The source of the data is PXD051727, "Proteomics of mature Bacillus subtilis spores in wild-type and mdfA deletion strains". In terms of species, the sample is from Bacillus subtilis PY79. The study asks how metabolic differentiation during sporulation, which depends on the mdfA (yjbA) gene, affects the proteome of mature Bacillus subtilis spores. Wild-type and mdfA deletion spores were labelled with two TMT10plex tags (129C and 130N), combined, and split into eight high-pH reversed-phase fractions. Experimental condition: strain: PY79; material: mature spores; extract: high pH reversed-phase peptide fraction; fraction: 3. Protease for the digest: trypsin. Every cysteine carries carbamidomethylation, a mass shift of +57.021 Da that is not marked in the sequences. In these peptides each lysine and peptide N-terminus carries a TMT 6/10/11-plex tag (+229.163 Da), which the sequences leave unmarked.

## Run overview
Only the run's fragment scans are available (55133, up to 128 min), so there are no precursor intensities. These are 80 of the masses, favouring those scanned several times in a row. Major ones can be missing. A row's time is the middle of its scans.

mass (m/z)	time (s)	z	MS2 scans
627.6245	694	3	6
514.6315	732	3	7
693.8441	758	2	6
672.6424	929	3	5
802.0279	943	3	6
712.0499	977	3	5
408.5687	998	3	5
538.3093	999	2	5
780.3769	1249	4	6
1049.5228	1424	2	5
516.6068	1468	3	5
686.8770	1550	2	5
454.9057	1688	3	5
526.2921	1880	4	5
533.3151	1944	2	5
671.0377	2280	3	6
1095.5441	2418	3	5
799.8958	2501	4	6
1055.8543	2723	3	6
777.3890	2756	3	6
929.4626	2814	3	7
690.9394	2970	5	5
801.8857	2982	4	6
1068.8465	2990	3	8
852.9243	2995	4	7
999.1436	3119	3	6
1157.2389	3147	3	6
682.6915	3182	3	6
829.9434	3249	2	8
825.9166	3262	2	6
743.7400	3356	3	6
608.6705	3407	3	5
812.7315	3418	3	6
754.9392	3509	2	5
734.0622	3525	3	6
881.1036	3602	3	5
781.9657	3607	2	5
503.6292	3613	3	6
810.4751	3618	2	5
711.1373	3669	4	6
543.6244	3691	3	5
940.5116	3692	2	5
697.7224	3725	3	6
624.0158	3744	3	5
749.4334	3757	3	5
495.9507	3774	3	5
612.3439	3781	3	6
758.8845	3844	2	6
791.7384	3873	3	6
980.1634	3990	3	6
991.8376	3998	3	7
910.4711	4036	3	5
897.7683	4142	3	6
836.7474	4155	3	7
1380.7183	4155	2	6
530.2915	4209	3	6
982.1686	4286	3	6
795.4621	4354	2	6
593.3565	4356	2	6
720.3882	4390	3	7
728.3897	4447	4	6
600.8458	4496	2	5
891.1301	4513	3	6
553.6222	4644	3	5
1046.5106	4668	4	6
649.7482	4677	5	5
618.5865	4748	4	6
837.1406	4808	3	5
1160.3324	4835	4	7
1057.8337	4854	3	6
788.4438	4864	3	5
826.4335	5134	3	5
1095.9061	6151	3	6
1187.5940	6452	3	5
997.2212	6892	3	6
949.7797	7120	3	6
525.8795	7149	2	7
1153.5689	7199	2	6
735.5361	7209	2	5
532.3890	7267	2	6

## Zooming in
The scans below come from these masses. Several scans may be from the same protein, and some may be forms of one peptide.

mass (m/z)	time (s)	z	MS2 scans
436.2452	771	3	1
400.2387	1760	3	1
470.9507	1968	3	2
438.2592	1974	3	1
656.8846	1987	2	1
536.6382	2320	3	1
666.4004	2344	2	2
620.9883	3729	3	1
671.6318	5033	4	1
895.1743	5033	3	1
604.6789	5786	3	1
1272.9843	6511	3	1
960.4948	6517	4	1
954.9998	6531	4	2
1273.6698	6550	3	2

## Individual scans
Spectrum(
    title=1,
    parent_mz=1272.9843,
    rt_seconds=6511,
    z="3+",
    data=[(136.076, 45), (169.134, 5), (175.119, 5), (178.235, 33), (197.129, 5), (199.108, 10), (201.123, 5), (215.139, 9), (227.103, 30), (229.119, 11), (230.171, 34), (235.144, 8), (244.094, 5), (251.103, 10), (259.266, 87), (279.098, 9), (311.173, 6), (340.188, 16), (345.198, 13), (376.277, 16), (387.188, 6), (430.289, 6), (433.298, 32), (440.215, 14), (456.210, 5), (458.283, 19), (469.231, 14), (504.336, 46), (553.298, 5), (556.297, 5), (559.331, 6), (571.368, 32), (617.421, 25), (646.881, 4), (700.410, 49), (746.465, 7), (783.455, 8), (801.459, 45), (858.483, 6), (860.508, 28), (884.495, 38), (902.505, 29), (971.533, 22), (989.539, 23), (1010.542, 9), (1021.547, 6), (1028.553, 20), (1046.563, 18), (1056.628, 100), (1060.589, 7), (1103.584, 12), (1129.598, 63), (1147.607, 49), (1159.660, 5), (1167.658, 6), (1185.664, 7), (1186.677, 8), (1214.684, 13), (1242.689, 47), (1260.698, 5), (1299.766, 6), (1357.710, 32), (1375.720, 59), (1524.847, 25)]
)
Peak labels:
y1: 376.277
y2: 433.298
y3: 504.336
y4: 617.421
y5: 746.465
y6: 860.508
y8: 1056.628
y9: 1185.664
y12: 1524.847
b1: 345.198
b2: 458.283
b3: 571.368
b4: 700.410
b5: 801.459
b6: 902.505
b7: 989.539
b8: 1046.563
b9: 1147.607
b10: 1260.698
b11: 1375.720
y9-H2O: 1167.658
b5-H2O: 783.455
b6-H2O: 884.495
b7-H2O: 971.533
b8-H2O: 1028.553
b9-H2O: 1129.598
b10-H2O: 1242.689
b11-H2O: 1357.710
a2: 430.289
internal PV-CO: 169.134
internal PV: 197.129
internal PE-CO: 199.108
internal ID-CO: 201.123
internal TI: 215.139
internal PE: 227.103
internal ID: 229.119
internal NE: 244.094
internal YS: 251.103
internal DY: 279.098
internal PVN: 311.173
internal PEL: 340.188
internal GTID: 387.188
internal EPVN: 440.215
internal PELE: 469.231
internal PVNEI: 553.298
imm(Y): 136.076
cleaved tag: 230.171
y9 13C: 1186.677
Best match: DIIETTSGTIDYVELYSYPELEPVNEIAGK
Probability: 0.90

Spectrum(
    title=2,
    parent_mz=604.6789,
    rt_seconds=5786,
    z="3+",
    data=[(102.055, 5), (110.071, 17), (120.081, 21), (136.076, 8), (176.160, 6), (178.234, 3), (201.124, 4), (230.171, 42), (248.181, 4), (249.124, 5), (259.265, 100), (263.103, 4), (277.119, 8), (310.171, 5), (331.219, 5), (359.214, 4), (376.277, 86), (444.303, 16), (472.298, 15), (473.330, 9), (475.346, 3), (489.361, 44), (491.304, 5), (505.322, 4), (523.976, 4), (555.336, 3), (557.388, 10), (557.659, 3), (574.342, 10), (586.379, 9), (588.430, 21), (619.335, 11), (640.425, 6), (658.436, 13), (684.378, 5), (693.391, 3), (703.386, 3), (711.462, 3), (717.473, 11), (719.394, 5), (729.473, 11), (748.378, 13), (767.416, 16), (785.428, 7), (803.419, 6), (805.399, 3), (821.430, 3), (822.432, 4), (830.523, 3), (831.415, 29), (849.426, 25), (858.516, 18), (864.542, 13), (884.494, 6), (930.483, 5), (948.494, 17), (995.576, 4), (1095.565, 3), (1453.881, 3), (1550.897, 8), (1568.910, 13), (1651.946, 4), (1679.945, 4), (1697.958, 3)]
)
Peak labels:
y1: 376.277
y2: 489.361
y3: 588.430
y4: 717.473
y5: 864.542
b1: 359.214
b2: 472.298
b3: 619.335
b4: 748.378
b5: 849.426
b6: 948.494
b7: 1095.565
b3-CH4SO: 555.336
b4-CH4SO: 684.378
b5-CH4SO: 785.428
b5-H2O: 831.415
b6-CH4SO: 884.494
b6-H2O: 930.483
a1: 331.219
a2: 444.303
a5: 821.430
internal TV: 201.124
internal FE-CO: 249.124
internal FE: 277.119
imm(E): 102.055
imm(F): 120.081
cleaved tag: 230.171
Best match: ELM(+15.99)ETVFEVLK
Probability: 0.99

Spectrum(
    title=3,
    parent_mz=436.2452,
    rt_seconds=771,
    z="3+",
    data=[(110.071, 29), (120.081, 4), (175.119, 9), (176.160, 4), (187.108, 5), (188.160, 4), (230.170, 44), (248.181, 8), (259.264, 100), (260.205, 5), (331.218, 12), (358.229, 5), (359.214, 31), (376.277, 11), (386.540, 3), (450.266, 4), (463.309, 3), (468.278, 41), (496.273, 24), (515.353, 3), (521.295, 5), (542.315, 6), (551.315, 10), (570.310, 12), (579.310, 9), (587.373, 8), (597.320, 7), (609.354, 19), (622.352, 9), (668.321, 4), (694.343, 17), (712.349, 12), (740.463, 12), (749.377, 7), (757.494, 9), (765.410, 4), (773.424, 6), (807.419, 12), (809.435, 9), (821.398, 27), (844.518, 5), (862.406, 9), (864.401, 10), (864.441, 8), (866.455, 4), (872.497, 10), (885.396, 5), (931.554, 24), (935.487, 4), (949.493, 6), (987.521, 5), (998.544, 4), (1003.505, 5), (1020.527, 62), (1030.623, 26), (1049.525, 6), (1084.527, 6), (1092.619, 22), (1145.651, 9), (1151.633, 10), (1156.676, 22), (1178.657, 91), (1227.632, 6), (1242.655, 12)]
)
Peak labels:
y1: 376.277
y6: 949.493
b1: 358.229
b2: 521.295
imm(H): 110.071
cleaved tag: 230.170
Best match: QYHSEGK
Probability: 0.75

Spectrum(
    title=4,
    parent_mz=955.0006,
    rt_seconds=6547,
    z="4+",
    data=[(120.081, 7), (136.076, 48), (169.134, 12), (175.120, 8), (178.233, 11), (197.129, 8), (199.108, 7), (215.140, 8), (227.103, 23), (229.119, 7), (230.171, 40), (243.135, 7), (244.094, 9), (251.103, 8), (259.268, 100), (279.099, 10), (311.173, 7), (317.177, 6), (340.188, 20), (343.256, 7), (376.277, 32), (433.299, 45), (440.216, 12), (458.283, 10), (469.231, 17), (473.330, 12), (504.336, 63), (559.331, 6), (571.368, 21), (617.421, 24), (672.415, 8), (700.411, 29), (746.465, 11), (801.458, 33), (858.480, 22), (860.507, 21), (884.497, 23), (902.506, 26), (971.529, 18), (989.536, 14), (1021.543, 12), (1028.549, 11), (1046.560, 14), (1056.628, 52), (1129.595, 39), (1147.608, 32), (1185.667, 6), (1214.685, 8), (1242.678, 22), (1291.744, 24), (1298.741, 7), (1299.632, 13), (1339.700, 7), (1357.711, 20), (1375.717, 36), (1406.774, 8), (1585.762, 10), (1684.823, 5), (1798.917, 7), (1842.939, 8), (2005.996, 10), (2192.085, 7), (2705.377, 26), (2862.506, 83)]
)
The same neutral mass as scan 1, in a different charge state. Shared peaks include that scan's y1, y2, y3, y4, y5, y6, y8 and y9.
Peak labels:
y1: 376.277
y2: 433.299
y3: 504.336
y4: 617.421
y5: 746.465
y6: 860.507
y8: 1056.628
y9: 1185.667
b2: 458.283
b3: 571.368
b4: 700.411
b5: 801.458
b6: 902.506
b7: 989.536
b8: 1046.560
b9: 1147.608
b11: 1375.717
b6-H2O: 884.497
b7-H2O: 971.529
b8-H2O: 1028.549
b9-H2O: 1129.595
b10-H2O: 1242.678
b11-H2O: 1357.711
a4: 672.415
internal PV-CO: 169.134
internal PV: 197.129
internal PE-CO: 199.108
internal TI: 215.140
internal PE: 227.103
internal ID: 229.119
internal IE: 243.135
internal NE: 244.094
internal YS: 251.103
internal DY: 279.099
internal PVN: 311.173
internal PEL: 340.188
internal EPVN: 440.216
internal PELE: 469.231
imm(Y): 136.076
cleaved tag: 230.171
Best match: DIIETTSGTIDYVELYSYPELEPVNEIAGK
Probability: 0.98

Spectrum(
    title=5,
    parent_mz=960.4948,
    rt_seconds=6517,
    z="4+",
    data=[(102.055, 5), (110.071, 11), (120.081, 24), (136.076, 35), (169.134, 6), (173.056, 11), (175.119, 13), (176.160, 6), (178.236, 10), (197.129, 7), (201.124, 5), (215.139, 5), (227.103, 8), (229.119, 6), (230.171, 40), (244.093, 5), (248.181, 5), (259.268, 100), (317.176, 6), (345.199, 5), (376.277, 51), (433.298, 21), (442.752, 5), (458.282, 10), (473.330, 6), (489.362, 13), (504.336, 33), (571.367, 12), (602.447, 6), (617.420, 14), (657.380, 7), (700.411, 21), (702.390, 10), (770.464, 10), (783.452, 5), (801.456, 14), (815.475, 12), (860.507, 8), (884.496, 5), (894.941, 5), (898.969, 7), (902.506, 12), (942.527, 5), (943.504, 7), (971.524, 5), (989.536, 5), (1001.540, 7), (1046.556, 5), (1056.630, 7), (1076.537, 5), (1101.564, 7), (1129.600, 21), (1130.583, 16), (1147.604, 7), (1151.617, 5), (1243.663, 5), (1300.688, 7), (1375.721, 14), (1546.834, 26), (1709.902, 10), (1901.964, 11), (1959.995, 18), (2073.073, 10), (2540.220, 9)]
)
Compared with scan 4, this peptide measures about 21.98 Da heavier. Shared peaks include that scan's b9, b11, y1, y2, y3, y4, y6 and y8.
Peak labels:
y1: 376.277
y2: 433.298
y3: 504.336
y4: 617.420
y6: 860.507
y8: 1056.630
y12: 1546.834
y13: 1709.902
y14²⁺: 898.969
y15: 1959.995
y16: 2073.073
y17²⁺: 1101.564
b1: 345.199
b2: 458.282
b3: 571.367
b4: 700.411
b5: 801.456
b6: 902.506
b7: 989.536
b8: 1046.556
b9: 1147.604
b11: 1375.721
b5-H2O: 783.452
b6-H2O: 884.496
b7-H2O: 971.524
b9-H2O: 1129.600
internal PV-CO: 169.134
internal PV: 197.129
internal ID-CO: 201.124
internal TI: 215.139
internal PE: 227.103
internal ID: 229.119
internal NE: 244.093
imm(E): 102.055
imm(Y): 136.076
cleaved tag: 230.171
Best match: DIIETTSGTIDYVELYSYPELEPVNEIAGK with a sodium ion in place of a proton (+21.982 Da); the site is not settled
Probability: 0.90

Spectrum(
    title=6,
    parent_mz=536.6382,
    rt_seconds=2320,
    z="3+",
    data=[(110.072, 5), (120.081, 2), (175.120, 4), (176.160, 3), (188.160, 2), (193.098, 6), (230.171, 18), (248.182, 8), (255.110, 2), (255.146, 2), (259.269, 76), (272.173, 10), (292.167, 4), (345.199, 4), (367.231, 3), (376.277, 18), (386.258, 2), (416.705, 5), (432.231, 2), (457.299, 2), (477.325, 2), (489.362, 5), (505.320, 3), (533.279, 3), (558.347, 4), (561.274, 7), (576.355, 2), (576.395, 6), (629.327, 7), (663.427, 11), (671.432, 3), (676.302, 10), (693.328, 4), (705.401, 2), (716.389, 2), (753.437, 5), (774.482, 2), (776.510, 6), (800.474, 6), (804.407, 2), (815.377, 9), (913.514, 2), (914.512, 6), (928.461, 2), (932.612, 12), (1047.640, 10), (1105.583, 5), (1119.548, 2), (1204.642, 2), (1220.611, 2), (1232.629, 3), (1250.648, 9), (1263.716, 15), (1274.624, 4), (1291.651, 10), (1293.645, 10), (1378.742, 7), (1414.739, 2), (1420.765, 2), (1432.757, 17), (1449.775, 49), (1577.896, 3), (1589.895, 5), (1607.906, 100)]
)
Peak labels:
y1: 376.277
y2: 489.362
y3: 576.395
y4: 663.427
y5: 776.510
y6: 932.612
y7: 1047.640
y9: 1263.716
b1: 345.199
b2: 432.231
b3: 561.274
b4: 676.302
b5²⁺: 416.705
b8: 1119.548
b9: 1232.629
b5-NH3: 815.377
b6-NH3: 928.461
a3: 533.279
a9: 1204.642
precursor: 1607.906
cleaved tag: 230.171
Best match: DSEDRLSSLK
Probability: 0.99

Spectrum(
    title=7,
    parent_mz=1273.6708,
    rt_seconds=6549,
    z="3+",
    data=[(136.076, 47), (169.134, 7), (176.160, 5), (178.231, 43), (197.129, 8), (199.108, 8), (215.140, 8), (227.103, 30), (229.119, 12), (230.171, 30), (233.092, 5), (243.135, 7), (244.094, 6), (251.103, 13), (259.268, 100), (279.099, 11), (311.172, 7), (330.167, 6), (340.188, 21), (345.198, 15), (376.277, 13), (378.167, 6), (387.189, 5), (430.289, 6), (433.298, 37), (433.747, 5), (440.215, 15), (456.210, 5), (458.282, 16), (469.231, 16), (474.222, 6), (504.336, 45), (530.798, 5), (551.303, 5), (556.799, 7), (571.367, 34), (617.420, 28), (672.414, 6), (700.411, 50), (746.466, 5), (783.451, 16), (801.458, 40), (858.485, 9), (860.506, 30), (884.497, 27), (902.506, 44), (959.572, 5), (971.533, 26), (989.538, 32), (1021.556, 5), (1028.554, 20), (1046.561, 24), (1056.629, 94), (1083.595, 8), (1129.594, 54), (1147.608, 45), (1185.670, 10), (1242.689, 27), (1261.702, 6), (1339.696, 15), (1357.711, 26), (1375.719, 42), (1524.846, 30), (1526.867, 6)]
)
Peak labels:
y1: 376.277
y2: 433.298
y3: 504.336
y4: 617.420
y5: 746.466
y6: 860.506
y7: 959.572
y8: 1056.629
y9: 1185.670
y12: 1524.846
b1: 345.198
b2: 458.282
b3: 571.367
b4: 700.411
b5: 801.458
b6: 902.506
b7: 989.538
b8: 1046.561
b9: 1147.608
b11: 1375.719
b5-H2O: 783.451
b6-H2O: 884.497
b7-H2O: 971.533
b8-H2O: 1028.554
b9-H2O: 1129.594
b10-H2O: 1242.689
b11-H2O: 1357.711
a2: 430.289
a4: 672.414
internal PV-CO: 169.134
internal PV: 197.129
internal PE-CO: 199.108
internal TI: 215.140
internal PE: 227.103
internal ID: 229.119
internal YS-H2O: 233.092
internal IE: 243.135
internal NE: 244.094
internal YS: 251.103
internal DY: 279.099
internal PVN: 311.172
internal TID: 330.167
internal PEL: 340.188
internal DYV: 378.167
internal GTID: 387.189
internal EPVN: 440.215
internal PELE: 469.231
imm(Y): 136.076
cleaved tag: 230.171
Best match: DIIETTSGTIDYVELYSYPELEPVNEIAGK picked at isotope +2
Probability: 0.99

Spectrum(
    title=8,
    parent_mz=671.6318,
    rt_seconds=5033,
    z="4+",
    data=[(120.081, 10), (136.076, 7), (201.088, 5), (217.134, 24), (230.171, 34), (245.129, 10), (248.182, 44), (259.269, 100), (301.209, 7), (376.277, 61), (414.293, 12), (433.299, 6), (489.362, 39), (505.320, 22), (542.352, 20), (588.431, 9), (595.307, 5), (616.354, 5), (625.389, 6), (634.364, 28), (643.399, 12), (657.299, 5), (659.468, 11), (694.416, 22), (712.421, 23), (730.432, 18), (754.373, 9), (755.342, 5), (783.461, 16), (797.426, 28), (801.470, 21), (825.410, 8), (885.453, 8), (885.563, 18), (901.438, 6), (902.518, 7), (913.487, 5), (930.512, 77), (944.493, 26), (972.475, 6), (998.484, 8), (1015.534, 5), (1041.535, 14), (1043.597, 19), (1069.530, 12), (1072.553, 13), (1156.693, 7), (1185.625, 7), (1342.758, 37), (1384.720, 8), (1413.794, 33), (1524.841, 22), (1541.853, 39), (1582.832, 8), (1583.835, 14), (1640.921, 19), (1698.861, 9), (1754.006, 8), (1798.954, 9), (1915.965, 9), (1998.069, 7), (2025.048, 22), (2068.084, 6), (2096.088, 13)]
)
Peak labels:
y1: 376.277
y2: 489.362
y3: 588.431
y4: 659.468
y6: 885.563
y8: 1156.693
y10: 1342.758
y11: 1413.794
y12: 1541.853
y13: 1640.921
y14: 1754.006
b1: 301.209
b2: 414.293
b3: 542.352
b4: 643.399
b5: 730.432
b6: 801.470
b7: 930.512
b8: 1043.597
b15: 1798.954
b17: 2025.048
b18: 2096.088
y9-H2O²⁺: 634.364
y12-NH3: 1524.841
b4-H2O: 625.389
b5-H2O: 712.421
b6-H2O: 783.461
b7-NH3: 913.487
a7: 902.518
a18: 2068.084
internal AE: 201.088
cleaved tag: 230.171
Best match: ALQTSAELVQAGERDPEAVIK
Probability: 0.99

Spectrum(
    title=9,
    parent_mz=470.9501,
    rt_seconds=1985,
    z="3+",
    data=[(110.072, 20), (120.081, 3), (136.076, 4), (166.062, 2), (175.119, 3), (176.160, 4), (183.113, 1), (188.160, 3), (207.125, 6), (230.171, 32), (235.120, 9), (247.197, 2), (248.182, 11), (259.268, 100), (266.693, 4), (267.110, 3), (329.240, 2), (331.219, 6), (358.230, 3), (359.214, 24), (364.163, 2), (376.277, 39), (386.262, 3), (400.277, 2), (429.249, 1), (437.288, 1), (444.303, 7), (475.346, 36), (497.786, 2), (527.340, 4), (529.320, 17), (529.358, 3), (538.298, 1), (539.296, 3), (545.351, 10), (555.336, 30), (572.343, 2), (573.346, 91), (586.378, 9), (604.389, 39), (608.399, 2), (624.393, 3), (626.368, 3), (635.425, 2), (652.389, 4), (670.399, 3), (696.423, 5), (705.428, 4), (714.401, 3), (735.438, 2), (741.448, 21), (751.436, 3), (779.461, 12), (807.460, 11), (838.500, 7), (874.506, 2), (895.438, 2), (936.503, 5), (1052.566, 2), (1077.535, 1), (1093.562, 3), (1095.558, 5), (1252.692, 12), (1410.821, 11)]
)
Peak labels:
y1: 376.277
y2: 475.346
y3: 604.389
y4: 741.448
y5: 838.500
b1: 359.214
b3: 573.346
b4: 670.399
b5: 807.460
b6: 936.503
y3-H2O: 586.378
b3-H2O: 555.336
b4-H2O: 652.389
a1: 331.219
a2: 444.303
a3: 545.351
a5: 779.461
internal PH-CO: 207.125
internal PH: 235.120
internal HE: 267.110
internal PHE: 364.163
imm(H): 110.072
cleaved tag: 230.171
Best match: ELTPHEVK
Probability: 0.99

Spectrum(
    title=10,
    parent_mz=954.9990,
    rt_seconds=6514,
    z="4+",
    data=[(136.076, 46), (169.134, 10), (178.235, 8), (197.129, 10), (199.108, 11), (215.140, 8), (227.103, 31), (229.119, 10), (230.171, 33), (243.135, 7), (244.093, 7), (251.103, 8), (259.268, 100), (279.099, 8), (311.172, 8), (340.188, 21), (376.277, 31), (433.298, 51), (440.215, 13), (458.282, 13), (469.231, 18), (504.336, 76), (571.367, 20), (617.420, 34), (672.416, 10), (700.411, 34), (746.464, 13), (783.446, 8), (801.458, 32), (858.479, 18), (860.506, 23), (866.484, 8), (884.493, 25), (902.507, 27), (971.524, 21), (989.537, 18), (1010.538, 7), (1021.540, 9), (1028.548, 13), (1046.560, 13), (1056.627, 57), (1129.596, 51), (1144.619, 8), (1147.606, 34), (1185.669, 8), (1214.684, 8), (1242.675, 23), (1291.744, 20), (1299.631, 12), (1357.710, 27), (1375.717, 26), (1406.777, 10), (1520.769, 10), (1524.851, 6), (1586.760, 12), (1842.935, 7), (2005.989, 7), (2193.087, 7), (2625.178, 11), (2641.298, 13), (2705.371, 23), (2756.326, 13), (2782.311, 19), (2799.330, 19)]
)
Same precursor as scan 4. The peaks in common include scan 4's y1, y2, y3, y4, y5, y6, y8 and y9.
Peak labels:
y1: 376.277
y2: 433.298
y3: 504.336
y4: 617.420
y5: 746.464
y6: 860.506
y8: 1056.627
y9: 1185.669
y12: 1524.851
b2: 458.282
b3: 571.367
b4: 700.411
b5: 801.458
b6: 902.507
b7: 989.537
b8: 1046.560
b9: 1147.606
b11: 1375.717
b5-H2O: 783.446
b6-H2O: 884.493
b7-H2O: 971.524
b8-H2O: 1028.548
b9-H2O: 1129.596
b10-H2O: 1242.675
b11-H2O: 1357.710
b12-H2O: 1520.769
a4: 672.416
internal PV-CO: 169.134
internal PV: 197.129
internal PE-CO: 199.108
internal TI: 215.140
internal PE: 227.103
internal ID: 229.119
internal IE: 243.135
internal NE: 244.093
internal YS: 251.103
internal DY: 279.099
internal PVN: 311.172
internal PEL: 340.188
internal EPVN: 440.215
internal PELE: 469.231
imm(Y): 136.076
cleaved tag: 230.171
Best match: DIIETTSGTIDYVELYSYPELEPVNEIAGK
Probability: 0.99

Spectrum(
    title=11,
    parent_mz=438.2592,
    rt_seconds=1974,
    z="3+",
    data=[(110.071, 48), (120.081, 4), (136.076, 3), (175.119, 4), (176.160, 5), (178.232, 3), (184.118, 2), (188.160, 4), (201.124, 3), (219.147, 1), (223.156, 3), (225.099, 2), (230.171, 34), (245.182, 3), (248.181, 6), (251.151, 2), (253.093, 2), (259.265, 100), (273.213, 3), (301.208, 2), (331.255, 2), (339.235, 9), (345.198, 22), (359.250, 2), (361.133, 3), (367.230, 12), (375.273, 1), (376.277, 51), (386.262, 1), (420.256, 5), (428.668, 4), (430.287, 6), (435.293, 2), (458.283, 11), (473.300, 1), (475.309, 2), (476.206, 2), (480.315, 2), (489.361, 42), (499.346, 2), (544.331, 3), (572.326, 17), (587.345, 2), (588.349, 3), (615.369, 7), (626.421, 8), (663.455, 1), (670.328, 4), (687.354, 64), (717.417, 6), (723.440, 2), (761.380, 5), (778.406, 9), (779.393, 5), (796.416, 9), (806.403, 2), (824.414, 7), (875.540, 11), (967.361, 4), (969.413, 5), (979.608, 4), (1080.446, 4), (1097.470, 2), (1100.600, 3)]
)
Peak labels:
y1: 376.277
y2: 489.361
y2²⁺: 245.182
y3: 626.421
b1: 345.198
b2: 458.283
b3: 572.326
b4: 687.354
b5: 824.414
y1-NH3: 359.250
y4-H2O: 723.440
b4-NH3: 670.328
b5-H2O: 806.403
a2: 430.287
a3: 544.331
a5: 796.416
internal HL-CO: 223.156
internal DH-CO: 225.099
internal HL: 251.151
internal DH: 253.093
imm(H): 110.071
cleaved tag: 230.171
Best match: DINDHLK
Probability: 0.99

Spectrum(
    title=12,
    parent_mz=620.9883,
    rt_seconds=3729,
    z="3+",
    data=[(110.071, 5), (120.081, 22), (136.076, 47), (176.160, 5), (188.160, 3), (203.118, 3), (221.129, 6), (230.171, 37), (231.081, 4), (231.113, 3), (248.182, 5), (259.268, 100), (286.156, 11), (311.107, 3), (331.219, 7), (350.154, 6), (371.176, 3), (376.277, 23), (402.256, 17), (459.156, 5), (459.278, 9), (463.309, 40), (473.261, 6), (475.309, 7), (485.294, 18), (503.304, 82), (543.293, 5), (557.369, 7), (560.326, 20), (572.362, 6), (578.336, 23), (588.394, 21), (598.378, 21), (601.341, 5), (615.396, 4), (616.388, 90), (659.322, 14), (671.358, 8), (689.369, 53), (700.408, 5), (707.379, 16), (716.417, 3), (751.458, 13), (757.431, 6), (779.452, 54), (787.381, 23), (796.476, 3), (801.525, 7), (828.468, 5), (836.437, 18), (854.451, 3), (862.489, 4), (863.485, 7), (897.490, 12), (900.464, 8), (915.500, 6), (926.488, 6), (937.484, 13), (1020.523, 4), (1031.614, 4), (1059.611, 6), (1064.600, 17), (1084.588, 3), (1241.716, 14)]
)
Peak labels: -
Best match: unassigned

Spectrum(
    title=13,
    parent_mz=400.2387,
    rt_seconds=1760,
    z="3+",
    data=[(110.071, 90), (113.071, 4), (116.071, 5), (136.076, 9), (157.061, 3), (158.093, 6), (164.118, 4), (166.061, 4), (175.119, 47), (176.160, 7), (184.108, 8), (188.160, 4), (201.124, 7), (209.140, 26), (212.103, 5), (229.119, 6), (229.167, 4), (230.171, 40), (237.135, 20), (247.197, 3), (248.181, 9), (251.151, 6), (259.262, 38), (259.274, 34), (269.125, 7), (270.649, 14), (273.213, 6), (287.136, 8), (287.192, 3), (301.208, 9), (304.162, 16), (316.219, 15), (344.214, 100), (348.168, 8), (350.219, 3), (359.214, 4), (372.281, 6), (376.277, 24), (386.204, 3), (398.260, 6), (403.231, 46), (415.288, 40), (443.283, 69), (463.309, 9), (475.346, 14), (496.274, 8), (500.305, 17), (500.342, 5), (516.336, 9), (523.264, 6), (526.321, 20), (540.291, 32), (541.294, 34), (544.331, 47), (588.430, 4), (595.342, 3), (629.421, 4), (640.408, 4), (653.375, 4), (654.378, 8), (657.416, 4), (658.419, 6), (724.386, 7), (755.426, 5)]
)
Peak labels:
y1: 175.119
y2: 304.162
y3: 403.231
y4: 540.291
y4²⁺: 270.649
y5: 653.375
b1: 344.214
b2: 443.283
b3: 544.331
b4: 657.416
y1-NH3: 158.093
y2-NH3: 287.136
y3-NH3: 386.204
y4-NH3: 523.264
b3-H2O: 526.321
a1: 316.219
a2: 415.288
a3: 516.336
a4: 629.421
internal VT: 201.124
internal HV-CO: 209.140
internal VE: 229.119
internal HV: 237.135
internal IH: 251.151
internal IHV: 350.219
imm(H): 110.071
cleaved tag: 230.171
y4 13C: 541.294
y5 13C: 654.378
b4 13C: 658.419
Best match: NVTIHVER picked at isotope +2
Probability: 0.99

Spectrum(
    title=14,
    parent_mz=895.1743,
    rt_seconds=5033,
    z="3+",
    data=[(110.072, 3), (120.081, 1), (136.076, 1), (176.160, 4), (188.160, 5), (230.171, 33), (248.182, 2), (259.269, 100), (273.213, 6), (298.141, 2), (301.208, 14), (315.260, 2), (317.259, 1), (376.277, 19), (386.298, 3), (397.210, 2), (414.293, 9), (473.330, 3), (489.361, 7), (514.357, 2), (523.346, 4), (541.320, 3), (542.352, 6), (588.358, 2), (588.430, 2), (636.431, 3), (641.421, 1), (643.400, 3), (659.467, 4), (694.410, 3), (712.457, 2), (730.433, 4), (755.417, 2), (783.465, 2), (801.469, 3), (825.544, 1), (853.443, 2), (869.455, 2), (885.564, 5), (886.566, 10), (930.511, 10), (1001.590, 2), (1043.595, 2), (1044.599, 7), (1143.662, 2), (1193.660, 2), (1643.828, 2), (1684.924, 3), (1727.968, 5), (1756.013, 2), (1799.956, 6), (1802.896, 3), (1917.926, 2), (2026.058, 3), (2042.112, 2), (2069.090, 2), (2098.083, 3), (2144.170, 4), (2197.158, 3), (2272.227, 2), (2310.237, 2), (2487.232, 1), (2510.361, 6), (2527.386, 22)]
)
The same neutral mass as scan 8, in a different charge state and at about the same time. Recurring here: that scan's b6, b7, b8, y1, y2, y3, y4 and y6.
Peak labels:
y1: 376.277
y2: 489.361
y3: 588.430
y4: 659.467
y6: 885.564
b1: 301.208
b2: 414.293
b3: 542.352
b4: 643.400
b5: 730.433
b6: 801.469
b7: 930.511
b8: 1043.595
b6-H2O: 783.465
a1: 273.213
a2: 386.298
a3: 514.357
internal PEA: 298.141
internal PEAV: 397.210
cleaved tag: 230.171
Best match: ALQTSAELVQAGERDPEAVIK
Probability: 0.99

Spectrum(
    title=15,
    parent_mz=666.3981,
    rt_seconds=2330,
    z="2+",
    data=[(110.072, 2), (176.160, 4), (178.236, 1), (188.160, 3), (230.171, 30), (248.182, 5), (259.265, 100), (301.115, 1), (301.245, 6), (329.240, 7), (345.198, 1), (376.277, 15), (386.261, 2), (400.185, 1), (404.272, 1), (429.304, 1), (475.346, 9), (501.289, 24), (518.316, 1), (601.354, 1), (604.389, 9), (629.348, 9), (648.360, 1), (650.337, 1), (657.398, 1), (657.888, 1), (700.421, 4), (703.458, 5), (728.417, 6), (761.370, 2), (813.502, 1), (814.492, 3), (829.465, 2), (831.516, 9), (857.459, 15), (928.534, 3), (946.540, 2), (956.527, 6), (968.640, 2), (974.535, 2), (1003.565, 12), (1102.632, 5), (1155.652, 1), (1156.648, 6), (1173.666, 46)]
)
Peak labels:
y1: 376.277
y2: 475.346
y3: 604.389
y4: 703.458
y5: 831.516
y6: 946.540
y7: 1003.565
b1: 329.240
b2: 386.261
b3: 501.289
b4: 629.348
b5: 728.417
b6: 857.459
b7: 956.527
y5-H2O: 813.502
y5-NH3: 814.492
y6-H2O: 928.534
a1: 301.245
a4: 601.354
a5: 700.421
a6: 829.465
precursor-H2O²⁺: 657.398
precursor-NH3²⁺: 657.888
internal GDQ: 301.115
internal GDQV: 400.185
cleaved tag: 230.171
Best match: VGDQVEVK
Probability: 0.99

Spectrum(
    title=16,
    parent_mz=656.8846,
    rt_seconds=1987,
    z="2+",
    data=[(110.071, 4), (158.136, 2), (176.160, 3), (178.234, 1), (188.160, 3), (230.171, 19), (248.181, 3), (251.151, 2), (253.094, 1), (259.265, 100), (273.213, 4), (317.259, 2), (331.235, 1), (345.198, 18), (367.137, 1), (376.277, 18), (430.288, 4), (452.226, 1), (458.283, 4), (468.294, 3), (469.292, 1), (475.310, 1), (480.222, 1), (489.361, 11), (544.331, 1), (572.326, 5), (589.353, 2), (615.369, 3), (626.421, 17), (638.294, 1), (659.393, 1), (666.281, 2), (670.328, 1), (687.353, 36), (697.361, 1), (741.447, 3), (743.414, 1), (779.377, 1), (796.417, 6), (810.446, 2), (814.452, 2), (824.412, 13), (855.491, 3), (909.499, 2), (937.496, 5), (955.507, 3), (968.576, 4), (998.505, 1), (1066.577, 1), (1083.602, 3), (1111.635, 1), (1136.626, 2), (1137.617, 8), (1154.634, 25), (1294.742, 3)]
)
The same neutral mass as scan 11, at another charge and at about the same time. Shared peaks include that scan's b1, b2, b3, b4, b5, y1, y2 and y3.
Peak labels:
y1: 376.277
y2: 489.361
y3: 626.421
y4: 741.447
y5: 855.491
y6: 968.576
b1: 345.198
b2: 458.283
b3: 572.326
b4: 687.353
b5: 824.412
b6: 937.496
b4-NH3: 670.328
a2: 430.288
a3: 544.331
a5: 796.417
a6: 909.499
internal HL: 251.151
internal DH: 253.094
internal NDH: 367.137
internal INDH: 480.222
imm(H): 110.071
cleaved tag: 230.171
Best match: DINDHLK
Probability: 0.99

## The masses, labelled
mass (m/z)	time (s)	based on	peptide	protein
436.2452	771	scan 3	QYHSEGK (uncertain)	panC, if the peptide is right
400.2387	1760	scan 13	NVTIHVER picked at isotope +2	panC
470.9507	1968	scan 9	ELTPHEVK	rluB
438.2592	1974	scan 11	DINDHLK	yabR
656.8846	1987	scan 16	DINDHLK	yabR
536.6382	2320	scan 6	DSEDRLSSLK	yabR
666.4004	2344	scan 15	VGDQVEVK	yabR
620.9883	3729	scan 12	unassigned	-
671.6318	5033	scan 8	ALQTSAELVQAGERDPEAVIK	panC
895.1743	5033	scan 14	ALQTSAELVQAGERDPEAVIK	panC
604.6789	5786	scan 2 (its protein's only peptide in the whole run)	ELM(+15.99)ETVFEVLK	cydD (rests on one peptide)
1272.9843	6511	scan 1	DIIETTSGTIDYVELYSYPELEPVNEIAGK	panC
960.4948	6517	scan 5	DIIETTSGTIDYVELYSYPELEPVNEIAGK with a sodium ion in place of a proton (+21.982 Da) (unlocalised)	panC
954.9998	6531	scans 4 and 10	DIIETTSGTIDYVELYSYPELEPVNEIAGK	panC
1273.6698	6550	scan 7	DIIETTSGTIDYVELYSYPELEPVNEIAGK picked at isotope +2	panC

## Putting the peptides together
- Scans 1, 4, 5, 7, 8, 10, 13 and 14: 3 peptides of Pantothenate synthetase (panC, P52998). These scans cover residues 104-111, 205-225 and 229-258 of its 286 residues. Scan 3 may belong here too.
- Scans 6, 11, 15 and 16: 3 peptides of Uncharacterized protein YabR (yabR, P37560). These scans cover residues 45-59 and 104-113 of its 128 residues.